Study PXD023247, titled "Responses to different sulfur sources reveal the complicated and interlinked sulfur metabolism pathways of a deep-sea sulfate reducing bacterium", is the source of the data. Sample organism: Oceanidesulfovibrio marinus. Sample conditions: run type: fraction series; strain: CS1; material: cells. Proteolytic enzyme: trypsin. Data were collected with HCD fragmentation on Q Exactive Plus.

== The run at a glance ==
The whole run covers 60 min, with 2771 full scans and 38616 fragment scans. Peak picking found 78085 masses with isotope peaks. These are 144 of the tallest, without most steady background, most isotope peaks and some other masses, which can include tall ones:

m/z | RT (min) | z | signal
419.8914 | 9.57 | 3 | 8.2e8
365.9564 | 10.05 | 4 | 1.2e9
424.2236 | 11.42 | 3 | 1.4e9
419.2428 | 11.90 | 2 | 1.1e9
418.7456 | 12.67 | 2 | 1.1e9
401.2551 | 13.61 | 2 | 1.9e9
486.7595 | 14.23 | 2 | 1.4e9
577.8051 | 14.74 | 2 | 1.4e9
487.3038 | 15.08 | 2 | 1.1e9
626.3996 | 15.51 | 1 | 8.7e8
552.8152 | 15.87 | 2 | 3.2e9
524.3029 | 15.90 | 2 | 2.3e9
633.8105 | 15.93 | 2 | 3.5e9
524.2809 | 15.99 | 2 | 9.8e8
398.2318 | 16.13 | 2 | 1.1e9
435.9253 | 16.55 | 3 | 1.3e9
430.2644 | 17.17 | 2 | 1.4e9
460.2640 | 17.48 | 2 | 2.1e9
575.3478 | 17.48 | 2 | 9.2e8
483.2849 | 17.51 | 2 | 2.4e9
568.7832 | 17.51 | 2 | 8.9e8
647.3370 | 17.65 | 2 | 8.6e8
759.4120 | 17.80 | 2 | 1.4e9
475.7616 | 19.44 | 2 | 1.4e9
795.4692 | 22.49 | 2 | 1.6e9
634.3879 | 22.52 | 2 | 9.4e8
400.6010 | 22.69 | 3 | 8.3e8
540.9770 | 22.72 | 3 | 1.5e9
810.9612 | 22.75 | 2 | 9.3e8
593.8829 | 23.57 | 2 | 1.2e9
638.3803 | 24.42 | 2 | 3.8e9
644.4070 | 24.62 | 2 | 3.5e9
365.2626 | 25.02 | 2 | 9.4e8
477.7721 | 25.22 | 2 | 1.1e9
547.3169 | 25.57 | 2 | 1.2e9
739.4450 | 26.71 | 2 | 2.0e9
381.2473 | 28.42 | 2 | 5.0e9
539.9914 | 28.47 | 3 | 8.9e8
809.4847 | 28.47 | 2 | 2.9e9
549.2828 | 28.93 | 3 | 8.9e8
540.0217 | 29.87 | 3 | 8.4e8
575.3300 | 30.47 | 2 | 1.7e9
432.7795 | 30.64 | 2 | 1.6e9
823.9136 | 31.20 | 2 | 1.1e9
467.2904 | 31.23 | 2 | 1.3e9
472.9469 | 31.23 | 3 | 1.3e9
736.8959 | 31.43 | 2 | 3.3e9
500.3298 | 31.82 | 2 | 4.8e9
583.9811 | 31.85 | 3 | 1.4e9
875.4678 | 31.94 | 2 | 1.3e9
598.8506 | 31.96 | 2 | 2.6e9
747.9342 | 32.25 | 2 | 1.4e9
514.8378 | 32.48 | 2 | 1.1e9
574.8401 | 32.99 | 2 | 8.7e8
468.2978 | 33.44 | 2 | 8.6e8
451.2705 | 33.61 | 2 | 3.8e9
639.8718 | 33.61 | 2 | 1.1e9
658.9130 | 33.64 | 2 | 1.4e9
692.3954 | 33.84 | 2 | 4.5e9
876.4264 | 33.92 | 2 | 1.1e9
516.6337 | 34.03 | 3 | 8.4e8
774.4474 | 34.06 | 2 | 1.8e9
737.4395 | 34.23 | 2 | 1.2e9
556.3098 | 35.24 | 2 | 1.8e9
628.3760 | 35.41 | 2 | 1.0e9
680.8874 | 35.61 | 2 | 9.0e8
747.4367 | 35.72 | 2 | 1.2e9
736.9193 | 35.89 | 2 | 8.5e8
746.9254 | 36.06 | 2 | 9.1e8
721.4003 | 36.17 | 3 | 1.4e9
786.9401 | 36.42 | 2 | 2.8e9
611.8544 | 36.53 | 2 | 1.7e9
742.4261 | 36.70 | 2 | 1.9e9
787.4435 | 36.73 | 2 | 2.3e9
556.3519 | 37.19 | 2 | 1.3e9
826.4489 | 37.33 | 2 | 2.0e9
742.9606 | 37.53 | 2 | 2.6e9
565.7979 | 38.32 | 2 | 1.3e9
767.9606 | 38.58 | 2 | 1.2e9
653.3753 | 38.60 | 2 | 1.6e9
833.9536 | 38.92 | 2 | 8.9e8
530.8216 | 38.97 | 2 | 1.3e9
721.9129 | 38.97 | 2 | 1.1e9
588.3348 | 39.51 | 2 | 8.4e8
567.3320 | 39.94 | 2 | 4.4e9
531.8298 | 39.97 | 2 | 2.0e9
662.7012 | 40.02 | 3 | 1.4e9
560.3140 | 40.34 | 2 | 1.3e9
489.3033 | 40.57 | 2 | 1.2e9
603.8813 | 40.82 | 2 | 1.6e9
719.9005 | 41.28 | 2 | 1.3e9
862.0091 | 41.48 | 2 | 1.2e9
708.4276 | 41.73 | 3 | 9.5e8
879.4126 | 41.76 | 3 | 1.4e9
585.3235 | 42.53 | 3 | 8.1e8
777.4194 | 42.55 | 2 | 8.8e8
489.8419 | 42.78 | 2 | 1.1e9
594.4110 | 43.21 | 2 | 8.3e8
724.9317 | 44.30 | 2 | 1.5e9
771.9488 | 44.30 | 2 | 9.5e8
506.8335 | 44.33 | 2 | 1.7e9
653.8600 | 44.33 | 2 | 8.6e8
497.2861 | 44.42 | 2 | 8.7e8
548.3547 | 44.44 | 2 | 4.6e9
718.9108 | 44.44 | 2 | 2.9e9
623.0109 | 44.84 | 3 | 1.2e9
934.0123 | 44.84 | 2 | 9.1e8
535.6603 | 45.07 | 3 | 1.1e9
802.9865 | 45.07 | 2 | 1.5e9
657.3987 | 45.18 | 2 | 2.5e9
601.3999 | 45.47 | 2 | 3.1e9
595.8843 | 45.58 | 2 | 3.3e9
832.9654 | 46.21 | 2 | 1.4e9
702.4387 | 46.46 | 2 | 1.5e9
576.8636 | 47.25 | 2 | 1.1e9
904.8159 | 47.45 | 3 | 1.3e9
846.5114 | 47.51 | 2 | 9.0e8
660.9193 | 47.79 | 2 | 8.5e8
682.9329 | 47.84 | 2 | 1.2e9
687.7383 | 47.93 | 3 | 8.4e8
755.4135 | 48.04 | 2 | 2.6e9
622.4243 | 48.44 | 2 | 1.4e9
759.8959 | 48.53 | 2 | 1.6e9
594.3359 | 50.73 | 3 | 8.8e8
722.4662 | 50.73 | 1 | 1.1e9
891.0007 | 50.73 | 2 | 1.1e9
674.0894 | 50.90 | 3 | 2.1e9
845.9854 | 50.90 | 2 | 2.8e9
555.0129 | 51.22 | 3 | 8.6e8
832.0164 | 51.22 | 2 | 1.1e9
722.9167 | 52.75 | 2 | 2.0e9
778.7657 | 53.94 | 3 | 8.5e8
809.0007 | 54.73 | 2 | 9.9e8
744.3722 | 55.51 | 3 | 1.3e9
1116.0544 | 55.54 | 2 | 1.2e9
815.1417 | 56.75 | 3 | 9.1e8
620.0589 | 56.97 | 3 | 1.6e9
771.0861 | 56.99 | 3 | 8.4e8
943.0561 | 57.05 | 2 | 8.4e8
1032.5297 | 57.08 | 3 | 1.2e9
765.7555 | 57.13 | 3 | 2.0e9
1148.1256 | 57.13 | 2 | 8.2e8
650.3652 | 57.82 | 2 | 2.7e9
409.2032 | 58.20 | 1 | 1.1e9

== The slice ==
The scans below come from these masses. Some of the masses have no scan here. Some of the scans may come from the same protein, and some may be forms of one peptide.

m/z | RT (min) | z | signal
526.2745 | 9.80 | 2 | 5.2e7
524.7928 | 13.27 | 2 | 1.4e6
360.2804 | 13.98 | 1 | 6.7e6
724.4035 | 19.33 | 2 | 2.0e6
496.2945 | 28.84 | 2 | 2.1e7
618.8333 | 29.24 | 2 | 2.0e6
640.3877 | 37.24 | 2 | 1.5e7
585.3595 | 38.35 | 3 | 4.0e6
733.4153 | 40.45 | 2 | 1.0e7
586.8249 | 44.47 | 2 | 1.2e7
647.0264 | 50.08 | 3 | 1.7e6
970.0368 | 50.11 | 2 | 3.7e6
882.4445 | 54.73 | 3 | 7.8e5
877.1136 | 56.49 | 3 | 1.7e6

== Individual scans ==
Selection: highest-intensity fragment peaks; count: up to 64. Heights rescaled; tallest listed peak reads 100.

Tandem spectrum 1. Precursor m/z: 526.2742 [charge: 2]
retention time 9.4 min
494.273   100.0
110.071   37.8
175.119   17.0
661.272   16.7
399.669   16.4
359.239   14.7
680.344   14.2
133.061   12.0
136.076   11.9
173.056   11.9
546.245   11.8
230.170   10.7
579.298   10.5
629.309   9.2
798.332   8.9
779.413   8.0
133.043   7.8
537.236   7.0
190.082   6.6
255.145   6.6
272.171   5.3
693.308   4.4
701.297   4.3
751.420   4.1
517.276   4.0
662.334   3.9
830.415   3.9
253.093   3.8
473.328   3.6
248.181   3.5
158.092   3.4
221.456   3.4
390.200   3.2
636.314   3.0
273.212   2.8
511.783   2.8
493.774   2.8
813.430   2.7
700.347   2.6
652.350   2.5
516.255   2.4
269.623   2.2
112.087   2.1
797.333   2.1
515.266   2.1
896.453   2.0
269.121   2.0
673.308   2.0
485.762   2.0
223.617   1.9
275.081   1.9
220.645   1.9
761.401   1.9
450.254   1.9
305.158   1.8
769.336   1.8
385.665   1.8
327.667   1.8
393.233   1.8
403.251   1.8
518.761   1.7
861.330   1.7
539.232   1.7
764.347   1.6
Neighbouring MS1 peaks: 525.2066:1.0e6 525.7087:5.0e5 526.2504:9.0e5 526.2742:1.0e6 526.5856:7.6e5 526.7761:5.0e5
Identified fragments: y1 175.119, y3 359.239, b4 693.308, b5 764.347, y1-NH3 158.092, b4-CH4SO 629.309, b5-CH4SO 700.347, b6-CH4SO 813.430, a2 403.251, p-CH4SO++ 494.273, p-H2O++ 517.276, imm R-NH3 112.087, whole tag 230.170
Assignment: (+229.16)-NSM(+15.99)DALR, 0.40

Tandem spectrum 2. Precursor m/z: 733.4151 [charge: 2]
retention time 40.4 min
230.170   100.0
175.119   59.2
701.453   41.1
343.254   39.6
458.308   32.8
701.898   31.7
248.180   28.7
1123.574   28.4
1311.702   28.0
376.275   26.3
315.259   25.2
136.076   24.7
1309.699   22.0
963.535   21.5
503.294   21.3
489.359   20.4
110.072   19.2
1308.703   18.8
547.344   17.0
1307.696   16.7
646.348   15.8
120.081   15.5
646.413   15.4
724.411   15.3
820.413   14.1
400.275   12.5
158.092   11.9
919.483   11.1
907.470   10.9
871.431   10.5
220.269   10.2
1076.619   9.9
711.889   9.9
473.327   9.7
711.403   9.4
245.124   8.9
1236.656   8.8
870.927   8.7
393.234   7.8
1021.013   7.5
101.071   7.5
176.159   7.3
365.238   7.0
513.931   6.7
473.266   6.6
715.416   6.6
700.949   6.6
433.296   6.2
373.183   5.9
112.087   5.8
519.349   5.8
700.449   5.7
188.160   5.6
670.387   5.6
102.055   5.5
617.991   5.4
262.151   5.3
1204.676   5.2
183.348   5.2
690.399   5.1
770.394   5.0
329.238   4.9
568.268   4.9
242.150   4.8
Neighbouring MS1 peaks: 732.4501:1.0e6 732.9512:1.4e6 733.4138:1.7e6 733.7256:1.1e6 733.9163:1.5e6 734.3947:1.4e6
Identified fragments: y1 175.119, y2 262.151, y4 503.294, y7 820.413, y8 919.483, y10 1123.574, b1 343.254, b2 400.275, b3 547.344, b4 646.413, b7 963.535, b8 1076.619, b9 1204.676, y1-NH3 158.092, y2-NH3 245.124, y3-NH3 373.183, a1 315.259, a3 519.349, p-H2O++ 724.411, imm Q 101.071, imm E 102.055, imm R-NH3 112.087, imm F 120.081, whole tag 230.170
Assignment: (+229.16)-LGFVSTELQSR, 0.99

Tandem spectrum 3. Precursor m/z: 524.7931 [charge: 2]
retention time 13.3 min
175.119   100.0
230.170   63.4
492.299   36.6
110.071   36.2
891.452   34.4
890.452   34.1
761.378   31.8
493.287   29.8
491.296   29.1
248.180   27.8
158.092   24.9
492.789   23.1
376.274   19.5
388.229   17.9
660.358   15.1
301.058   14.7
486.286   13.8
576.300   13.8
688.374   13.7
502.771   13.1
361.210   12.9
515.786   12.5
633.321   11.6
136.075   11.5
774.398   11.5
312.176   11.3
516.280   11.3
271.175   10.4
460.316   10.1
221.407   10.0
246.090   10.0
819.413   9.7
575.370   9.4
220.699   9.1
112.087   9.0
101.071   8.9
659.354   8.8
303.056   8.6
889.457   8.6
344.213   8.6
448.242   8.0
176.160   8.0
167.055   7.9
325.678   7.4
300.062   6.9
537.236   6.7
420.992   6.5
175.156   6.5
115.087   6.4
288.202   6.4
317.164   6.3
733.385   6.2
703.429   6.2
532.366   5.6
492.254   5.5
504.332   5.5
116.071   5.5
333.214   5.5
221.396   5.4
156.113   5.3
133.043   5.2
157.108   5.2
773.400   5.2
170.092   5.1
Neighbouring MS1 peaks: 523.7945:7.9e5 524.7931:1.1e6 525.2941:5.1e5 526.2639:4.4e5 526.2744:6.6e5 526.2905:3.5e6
Identified fragments: y1 175.119, y2 288.202, y6 688.374, b1 361.210, b2 448.242, b3 576.300, b4 633.321, b5 761.378, y1-H2O 157.108, y1-NH3 158.092, y2-NH3 271.175, a1 333.214, a5 733.385, p-H2O++ 515.786, p-NH3++ 516.280, imm Q 101.071, imm R-NH3 112.087, whole tag 230.170
Assignment: (+229.16)-MSQGQLR, 0.99

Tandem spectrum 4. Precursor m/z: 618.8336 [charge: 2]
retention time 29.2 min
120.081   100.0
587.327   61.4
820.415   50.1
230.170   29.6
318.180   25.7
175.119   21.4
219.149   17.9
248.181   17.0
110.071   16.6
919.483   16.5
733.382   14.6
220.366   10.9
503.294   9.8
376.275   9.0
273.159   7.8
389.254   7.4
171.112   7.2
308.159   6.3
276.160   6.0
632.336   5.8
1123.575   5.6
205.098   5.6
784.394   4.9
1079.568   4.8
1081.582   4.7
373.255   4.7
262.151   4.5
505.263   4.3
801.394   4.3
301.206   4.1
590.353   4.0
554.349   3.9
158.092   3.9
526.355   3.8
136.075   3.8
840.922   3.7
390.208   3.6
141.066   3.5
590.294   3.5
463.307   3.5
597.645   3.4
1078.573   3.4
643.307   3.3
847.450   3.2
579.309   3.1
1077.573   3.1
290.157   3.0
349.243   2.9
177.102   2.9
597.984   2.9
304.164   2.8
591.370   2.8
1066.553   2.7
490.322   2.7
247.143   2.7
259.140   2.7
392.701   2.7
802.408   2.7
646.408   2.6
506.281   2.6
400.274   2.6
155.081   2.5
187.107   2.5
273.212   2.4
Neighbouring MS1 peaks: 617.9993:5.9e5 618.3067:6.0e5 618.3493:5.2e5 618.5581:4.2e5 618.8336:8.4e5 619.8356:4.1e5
Compared with scan 2, the neutral mass is about 229.16 Da lighter. The peaks in common include scan 2's y1, y2, y4, y7, y8 and y10. Moved by the same mass: that scan's b2 to 171.112, b3 to 318.180, b8 to 847.450.
Identified fragments: y1 175.119, y2 262.151, y3 390.208, y4 503.294, y5 632.336, y6 733.382, y7 820.415, y8 919.483, y9 1066.553, y10 1123.575, b2 171.112, b3 318.180, b8 847.450, y1-NH3 158.092, y5-NH3++ 308.159, y7-H2O 802.408, internal-GF-CO 177.102, internal-VS 187.107, internal-GF 205.098, internal-FV-CO 219.149, internal-FV 247.143, internal-GFV 304.164, imm F 120.081
Assignment: LGFVSTELQSR, 0.99

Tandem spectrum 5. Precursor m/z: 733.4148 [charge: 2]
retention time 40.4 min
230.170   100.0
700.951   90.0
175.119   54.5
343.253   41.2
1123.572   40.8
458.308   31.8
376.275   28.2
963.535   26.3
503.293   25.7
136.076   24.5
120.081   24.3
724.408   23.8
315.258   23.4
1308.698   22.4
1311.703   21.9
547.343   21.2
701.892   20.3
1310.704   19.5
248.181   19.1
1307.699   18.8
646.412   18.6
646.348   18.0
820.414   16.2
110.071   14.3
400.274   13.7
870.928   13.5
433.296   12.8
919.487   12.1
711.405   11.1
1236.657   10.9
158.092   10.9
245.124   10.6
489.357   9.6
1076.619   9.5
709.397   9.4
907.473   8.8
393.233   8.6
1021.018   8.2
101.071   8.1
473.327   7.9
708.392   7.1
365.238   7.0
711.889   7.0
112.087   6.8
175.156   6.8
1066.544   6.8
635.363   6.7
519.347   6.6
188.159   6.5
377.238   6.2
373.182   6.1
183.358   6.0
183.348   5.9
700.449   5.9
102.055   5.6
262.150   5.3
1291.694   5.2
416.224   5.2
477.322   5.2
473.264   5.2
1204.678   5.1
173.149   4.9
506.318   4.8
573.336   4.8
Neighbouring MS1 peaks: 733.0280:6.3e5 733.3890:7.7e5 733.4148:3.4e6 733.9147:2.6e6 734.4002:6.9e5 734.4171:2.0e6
The same precursor as scan 2 and at about the same time. Shared peaks include that scan's b8, b9, y1, y2, y4, y7, y8 and y10.
Identified fragments: y1 175.119, y2 262.150, y4 503.293, y7 820.414, y8 919.487, y9 1066.544, y10 1123.572, b1 343.253, b2 400.274, b3 547.343, b4 646.412, b7 963.535, b8 1076.619, b9 1204.678, y1-NH3 158.092, y2-NH3 245.124, y3-NH3 373.182, a1 315.258, a3 519.347, p-H2O++ 724.408, imm Q 101.071, imm E 102.055, imm R-NH3 112.087, imm F 120.081, whole tag 230.170
Assignment: (+229.16)-LGFVSTELQSR, 0.99

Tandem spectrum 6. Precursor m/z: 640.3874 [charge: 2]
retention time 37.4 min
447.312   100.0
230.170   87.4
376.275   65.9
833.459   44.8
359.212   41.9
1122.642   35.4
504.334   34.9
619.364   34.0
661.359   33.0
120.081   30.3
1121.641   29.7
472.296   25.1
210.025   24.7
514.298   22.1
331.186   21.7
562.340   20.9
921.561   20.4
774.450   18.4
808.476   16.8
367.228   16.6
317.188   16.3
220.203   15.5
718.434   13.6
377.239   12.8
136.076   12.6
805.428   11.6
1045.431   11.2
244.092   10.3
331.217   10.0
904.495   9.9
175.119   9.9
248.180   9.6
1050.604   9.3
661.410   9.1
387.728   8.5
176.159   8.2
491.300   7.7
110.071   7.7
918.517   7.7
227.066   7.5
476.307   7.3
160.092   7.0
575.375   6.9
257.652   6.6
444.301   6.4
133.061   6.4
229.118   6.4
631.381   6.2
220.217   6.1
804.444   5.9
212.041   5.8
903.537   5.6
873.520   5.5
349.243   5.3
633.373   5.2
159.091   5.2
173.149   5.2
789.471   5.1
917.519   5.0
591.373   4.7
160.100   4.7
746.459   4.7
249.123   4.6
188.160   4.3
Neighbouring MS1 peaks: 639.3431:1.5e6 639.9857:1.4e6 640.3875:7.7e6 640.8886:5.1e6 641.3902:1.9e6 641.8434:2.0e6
Identified fragments: y1 376.275, y2 491.300, y6 903.537, b1 377.239, b2 476.307, b3 575.375, b5 789.471, b6 904.495, a1 349.243, p-H2O++ 631.381, imm F 120.081, whole tag 230.170
Assignment: (+229.16)-FVVVDDK(+229.16), 0.95

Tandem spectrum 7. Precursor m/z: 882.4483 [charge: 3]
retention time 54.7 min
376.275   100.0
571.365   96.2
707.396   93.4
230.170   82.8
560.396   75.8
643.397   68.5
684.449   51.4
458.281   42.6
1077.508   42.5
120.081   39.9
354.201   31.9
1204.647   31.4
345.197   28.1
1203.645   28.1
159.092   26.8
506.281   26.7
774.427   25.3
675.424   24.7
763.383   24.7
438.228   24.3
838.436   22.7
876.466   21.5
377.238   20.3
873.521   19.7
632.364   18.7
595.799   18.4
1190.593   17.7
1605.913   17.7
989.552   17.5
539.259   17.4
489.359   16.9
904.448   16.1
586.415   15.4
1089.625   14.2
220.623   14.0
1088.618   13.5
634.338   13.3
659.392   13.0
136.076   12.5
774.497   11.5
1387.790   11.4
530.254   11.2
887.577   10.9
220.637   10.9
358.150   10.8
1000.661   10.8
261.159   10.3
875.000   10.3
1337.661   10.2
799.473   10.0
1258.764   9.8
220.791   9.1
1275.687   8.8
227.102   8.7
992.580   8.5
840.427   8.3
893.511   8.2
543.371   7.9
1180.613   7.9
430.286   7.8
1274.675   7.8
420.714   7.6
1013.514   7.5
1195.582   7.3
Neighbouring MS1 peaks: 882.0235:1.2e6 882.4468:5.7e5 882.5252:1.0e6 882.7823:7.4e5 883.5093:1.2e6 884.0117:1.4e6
Identified fragments: y1 376.275, y4 707.396, y4++ 354.201, y5 838.436, y8 1195.582, b4 632.364, b8 1077.508, b9 1190.593, b10 1337.661, y2-NH3 506.281, y4-CH4SO 643.397, y4-H2O++ 345.197, b8-CH4SO 1013.514, internal-GNW 358.150, imm F 120.081, imm W 159.092, whole tag 230.170
Assignment: (+229.16)-AM(+15.99)ALNESDIFLGNWMPSM(+15.99)K(+229.16), 0.90
Apparently also in the isolation window: (+229.16)-FEQELLVDALK(+229.16), 2+, precursor 882.02. Ions: y2 489.359, y3 560.396, b3 634.338, y4 675.424, b4 763.383, y5 774.497, b5 876.466, y6 887.577, b6 989.552, y7 1000.661, b7 1088.618, b8 1203.645, b9 1274.675

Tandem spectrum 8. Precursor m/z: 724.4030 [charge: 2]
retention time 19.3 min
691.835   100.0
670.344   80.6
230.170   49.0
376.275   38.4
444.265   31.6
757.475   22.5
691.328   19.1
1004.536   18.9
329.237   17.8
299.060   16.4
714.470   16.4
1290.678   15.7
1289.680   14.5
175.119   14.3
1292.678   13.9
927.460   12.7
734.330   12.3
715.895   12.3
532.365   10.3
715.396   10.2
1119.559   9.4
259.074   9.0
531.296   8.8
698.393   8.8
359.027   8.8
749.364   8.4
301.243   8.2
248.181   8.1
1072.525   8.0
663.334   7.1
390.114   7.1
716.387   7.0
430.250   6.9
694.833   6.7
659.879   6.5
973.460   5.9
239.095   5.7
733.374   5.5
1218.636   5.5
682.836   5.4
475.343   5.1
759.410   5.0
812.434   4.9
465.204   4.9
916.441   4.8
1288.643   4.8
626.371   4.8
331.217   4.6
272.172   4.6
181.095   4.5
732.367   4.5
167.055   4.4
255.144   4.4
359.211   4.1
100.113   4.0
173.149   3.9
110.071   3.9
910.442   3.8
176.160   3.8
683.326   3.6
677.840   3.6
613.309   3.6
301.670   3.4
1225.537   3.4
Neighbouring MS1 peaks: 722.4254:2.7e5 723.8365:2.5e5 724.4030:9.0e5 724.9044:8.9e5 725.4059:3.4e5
Identified fragments: y1 376.275, y2 475.343, y3 532.365, y5 757.475, y7 1004.536, y8 1119.559, b1 329.237, b2 444.265, b3 531.296, b4 691.328, b6 916.441, b7 973.460, b8 1072.525, a1 301.243, a4 663.334, p-H2O++ 715.396, p-NH3++ 715.895, whole tag 230.170
Assignment: (+229.16)-VDSC(+57.02)PQGVK(+229.16), 0.99

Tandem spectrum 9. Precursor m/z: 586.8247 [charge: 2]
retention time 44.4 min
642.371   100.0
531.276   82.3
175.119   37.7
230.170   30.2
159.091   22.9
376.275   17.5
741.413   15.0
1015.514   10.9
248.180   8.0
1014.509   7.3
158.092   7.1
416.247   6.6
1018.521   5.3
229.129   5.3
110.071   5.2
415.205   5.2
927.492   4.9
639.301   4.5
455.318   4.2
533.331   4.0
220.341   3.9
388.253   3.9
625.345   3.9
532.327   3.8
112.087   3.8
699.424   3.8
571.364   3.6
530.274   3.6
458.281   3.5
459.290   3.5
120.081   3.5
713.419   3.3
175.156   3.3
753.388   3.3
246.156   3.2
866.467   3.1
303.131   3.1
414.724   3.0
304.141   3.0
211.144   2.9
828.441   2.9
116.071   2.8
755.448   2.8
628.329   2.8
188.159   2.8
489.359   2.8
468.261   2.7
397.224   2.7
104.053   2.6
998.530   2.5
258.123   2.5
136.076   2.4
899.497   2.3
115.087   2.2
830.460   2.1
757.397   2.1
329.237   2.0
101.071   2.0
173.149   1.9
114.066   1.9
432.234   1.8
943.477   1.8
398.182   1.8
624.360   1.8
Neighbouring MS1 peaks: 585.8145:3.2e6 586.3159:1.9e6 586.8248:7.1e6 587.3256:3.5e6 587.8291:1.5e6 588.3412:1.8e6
Identified fragments: y1 175.119, y2 246.156, y3 432.234, y5 642.371, y6 757.397, b1 416.247, b2 531.276, b3 628.329, b4 741.413, b5 927.492, b6 998.530, y1-NH3 158.092, y2-NH3 229.129, y3-NH3 415.205, y5-NH3 625.345, a1 388.253, a4 713.419, a5 899.497, internal-PL 211.144, internal-WA 258.123, internal-PLW 397.224, internal-PLWA 468.261, imm R-NH3 112.087, imm W 159.091, whole tag 230.170
Assignment: (+229.16)-WDPLWAR, 0.99

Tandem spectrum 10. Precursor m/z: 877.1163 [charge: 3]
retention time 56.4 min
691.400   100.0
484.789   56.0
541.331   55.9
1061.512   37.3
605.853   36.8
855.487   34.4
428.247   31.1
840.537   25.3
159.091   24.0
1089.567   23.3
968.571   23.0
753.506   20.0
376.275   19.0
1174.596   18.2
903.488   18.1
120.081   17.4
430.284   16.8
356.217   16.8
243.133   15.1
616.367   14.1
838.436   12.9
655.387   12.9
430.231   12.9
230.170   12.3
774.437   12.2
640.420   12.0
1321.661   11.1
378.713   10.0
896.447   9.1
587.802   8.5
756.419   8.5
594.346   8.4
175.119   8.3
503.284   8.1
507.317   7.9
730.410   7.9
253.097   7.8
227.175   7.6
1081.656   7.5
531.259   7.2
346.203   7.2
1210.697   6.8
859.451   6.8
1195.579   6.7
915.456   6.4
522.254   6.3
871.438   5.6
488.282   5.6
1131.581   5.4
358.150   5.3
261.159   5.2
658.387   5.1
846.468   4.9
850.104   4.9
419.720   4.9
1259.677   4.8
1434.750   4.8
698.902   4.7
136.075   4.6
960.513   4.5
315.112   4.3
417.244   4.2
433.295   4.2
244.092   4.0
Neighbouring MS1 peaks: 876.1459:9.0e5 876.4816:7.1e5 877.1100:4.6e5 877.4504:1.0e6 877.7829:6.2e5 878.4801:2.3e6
Compared with scan 7, the neutral mass is about 16.00 Da lighter. Recurring here: that scan's y1, y5 and y8. Moved by the same mass: scan 7's b4 to 616.367, b8 to 1061.512, b9 to 1174.596, b10 to 1321.661, y4 to 691.400.
Identified fragments: y1 376.275, y2 507.317, y3 594.346, y4 691.400, y4++ 346.203, y5 838.436, y5++ 419.720, y8 1195.579, b3 503.284, b4 616.367, b5 730.410, b6 859.451, b8 1061.512, b9 1174.596, b10 1321.661, b11 1434.750, y5-CH4SO 774.437, y6-CH4SO 960.513, y8-CH4SO 1131.581, p-NH3+++ 871.438, internal-GNW 358.150, imm F 120.081, imm W 159.091, whole tag 230.170
Assignment: (+229.16)-AMALNESDIFLGNWM(+15.99)PSMK(+229.16), 0.99
Apparently also in the isolation window: (+229.16)-SIPLISPGC(+57.02)SEGIWGSTGLALER, 3+, precursor 877.14. Ions: y1 175.119, y3 417.244, b2 430.284, y4 488.282, b4 640.420, y6 658.387, b5 753.506, b6 840.537, y8 846.468, y9 903.488, y10 1089.567, y12 1259.677

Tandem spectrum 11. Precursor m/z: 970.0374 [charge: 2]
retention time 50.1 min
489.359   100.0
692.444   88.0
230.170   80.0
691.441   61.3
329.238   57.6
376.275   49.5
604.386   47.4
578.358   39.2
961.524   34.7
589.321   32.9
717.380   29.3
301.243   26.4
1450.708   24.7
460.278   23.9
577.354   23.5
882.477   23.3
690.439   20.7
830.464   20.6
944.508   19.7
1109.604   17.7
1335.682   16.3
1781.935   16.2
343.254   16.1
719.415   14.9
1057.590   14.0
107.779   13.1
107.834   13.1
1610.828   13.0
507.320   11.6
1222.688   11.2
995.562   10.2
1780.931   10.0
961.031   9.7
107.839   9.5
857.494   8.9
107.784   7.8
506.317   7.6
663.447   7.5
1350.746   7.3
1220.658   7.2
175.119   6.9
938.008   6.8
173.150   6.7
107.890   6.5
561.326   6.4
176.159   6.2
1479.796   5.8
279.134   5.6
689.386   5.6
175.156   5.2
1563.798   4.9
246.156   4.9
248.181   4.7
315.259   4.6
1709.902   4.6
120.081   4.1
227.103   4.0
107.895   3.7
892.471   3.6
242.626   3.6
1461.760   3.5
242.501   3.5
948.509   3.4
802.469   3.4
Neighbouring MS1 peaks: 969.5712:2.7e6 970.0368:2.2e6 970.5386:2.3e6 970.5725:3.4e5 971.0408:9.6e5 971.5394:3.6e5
Identified fragments: y1 376.275, y2 489.359, y3 604.386, y4 719.415, y5 882.477, y6 995.562, y7 1109.604, y8 1222.688, y9 1350.746, y10 1479.796, y11 1610.828, b1 329.238, b2 460.278, b3 589.321, b4 717.380, b5 830.464, b6 944.508, b7 1057.590, b8 1220.658, b9 1335.682, b10 1450.708, b11 1563.798, a1 301.243, a3 561.326, a4 689.386, a5 802.469, p-H2O++ 961.031, p-NH3++ 961.524, whole tag 230.170
Assignment: (+229.16)-VMEQLNLYDDLK(+229.16), 0.99

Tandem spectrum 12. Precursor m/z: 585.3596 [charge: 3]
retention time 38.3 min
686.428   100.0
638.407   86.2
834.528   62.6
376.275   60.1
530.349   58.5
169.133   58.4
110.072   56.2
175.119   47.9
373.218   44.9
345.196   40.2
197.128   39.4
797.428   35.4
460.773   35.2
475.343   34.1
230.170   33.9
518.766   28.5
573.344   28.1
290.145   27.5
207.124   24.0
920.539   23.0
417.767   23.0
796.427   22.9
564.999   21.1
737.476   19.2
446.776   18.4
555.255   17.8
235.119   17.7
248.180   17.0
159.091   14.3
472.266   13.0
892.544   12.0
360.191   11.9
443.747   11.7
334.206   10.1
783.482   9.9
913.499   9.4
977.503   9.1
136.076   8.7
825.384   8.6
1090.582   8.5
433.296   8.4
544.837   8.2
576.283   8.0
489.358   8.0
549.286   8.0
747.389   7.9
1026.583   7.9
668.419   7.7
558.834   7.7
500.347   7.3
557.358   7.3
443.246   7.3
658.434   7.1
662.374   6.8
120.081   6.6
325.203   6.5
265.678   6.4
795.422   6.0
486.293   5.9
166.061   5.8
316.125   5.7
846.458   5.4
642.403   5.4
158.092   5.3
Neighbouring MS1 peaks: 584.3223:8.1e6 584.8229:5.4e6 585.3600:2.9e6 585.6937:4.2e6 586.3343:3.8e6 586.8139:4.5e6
Identified fragments: y1 376.275, y2 475.343, y3 638.407, y4 737.476, y5 834.528, y5++ 417.767, y6++ 486.293, b3 573.344, b4 686.428, b5 783.482, b6 920.539, b6++ 460.773, b8++ 558.834, b4-H2O 668.419, a4 658.434, a6 892.544, internal-PV-CO 169.133, internal-PV 197.128, internal-PH-CO 207.124, internal-PH 235.119, internal-PVY 360.191, imm H 110.072, imm Y 136.076, whole tag 230.170
Assignment: (+229.16)-LETLPHPVYVK(+229.16), 0.99

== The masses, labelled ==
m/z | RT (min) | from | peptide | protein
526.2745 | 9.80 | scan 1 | (+229.16)-NSM(+15.99)DALR (only a guess) | PLD phosphodiesterase domain-containing protein (A0ABX6NCK8), if the peptide is right
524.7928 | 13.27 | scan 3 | (+229.16)-MSQGQLR | ATP-binding cassette domain-containing protein (A0ABX6NEN2)
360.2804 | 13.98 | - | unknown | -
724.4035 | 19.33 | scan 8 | (+229.16)-VDSC(+57.02)PQGVK(+229.16) | ATP-binding cassette domain-containing protein (A0ABX6NEN2)
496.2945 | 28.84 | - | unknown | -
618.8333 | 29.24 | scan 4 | LGFVSTELQSR | ATP-binding cassette domain-containing protein (A0ABX6NEN2)
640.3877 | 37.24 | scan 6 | (+229.16)-FVVVDDK(+229.16) | PLD phosphodiesterase domain-containing protein (A0ABX6NCK8)
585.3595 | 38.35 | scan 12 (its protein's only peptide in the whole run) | (+229.16)-LETLPHPVYVK(+229.16) | DUF4115 domain-containing protein (A0ABX6NC64) (rests on one peptide)
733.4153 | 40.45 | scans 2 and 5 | (+229.16)-LGFVSTELQSR | ATP-binding cassette domain-containing protein (A0ABX6NEN2)
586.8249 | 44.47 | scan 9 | (+229.16)-WDPLWAR | ABC transporter substrate-binding protein (A0ABX6NA68)
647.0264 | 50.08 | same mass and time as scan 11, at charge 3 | (+229.16)-VMEQLNLYDDLK(+229.16) | ABC transporter substrate-binding protein (A0ABX6NA68)
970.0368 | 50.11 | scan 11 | (+229.16)-VMEQLNLYDDLK(+229.16) | ABC transporter substrate-binding protein (A0ABX6NA68)
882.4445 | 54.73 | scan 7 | (+229.16)-AM(+15.99)ALNESDIFLGNWMPSM(+15.99)K(+229.16) | ABC transporter substrate-binding protein (A0ABX6NM77)
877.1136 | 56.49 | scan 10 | (+229.16)-AMALNESDIFLGNWM(+15.99)PSMK(+229.16) | ABC transporter substrate-binding protein (A0ABX6NM77)

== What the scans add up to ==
- Scans 2, 3, 4, 5 and 8: 3 peptides of ATP-binding cassette domain-containing protein (E8L03_09030, A0ABX6NEN2). These scans cover residues 155-161, 263-271 and 371-381 of its 526 residues.
- Scans 9 and 11: 2 peptides of ABC transporter substrate-binding protein (E8L03_00480, A0ABX6NA68). These scans cover residues 142-148 and 604-615 of its 689 residues.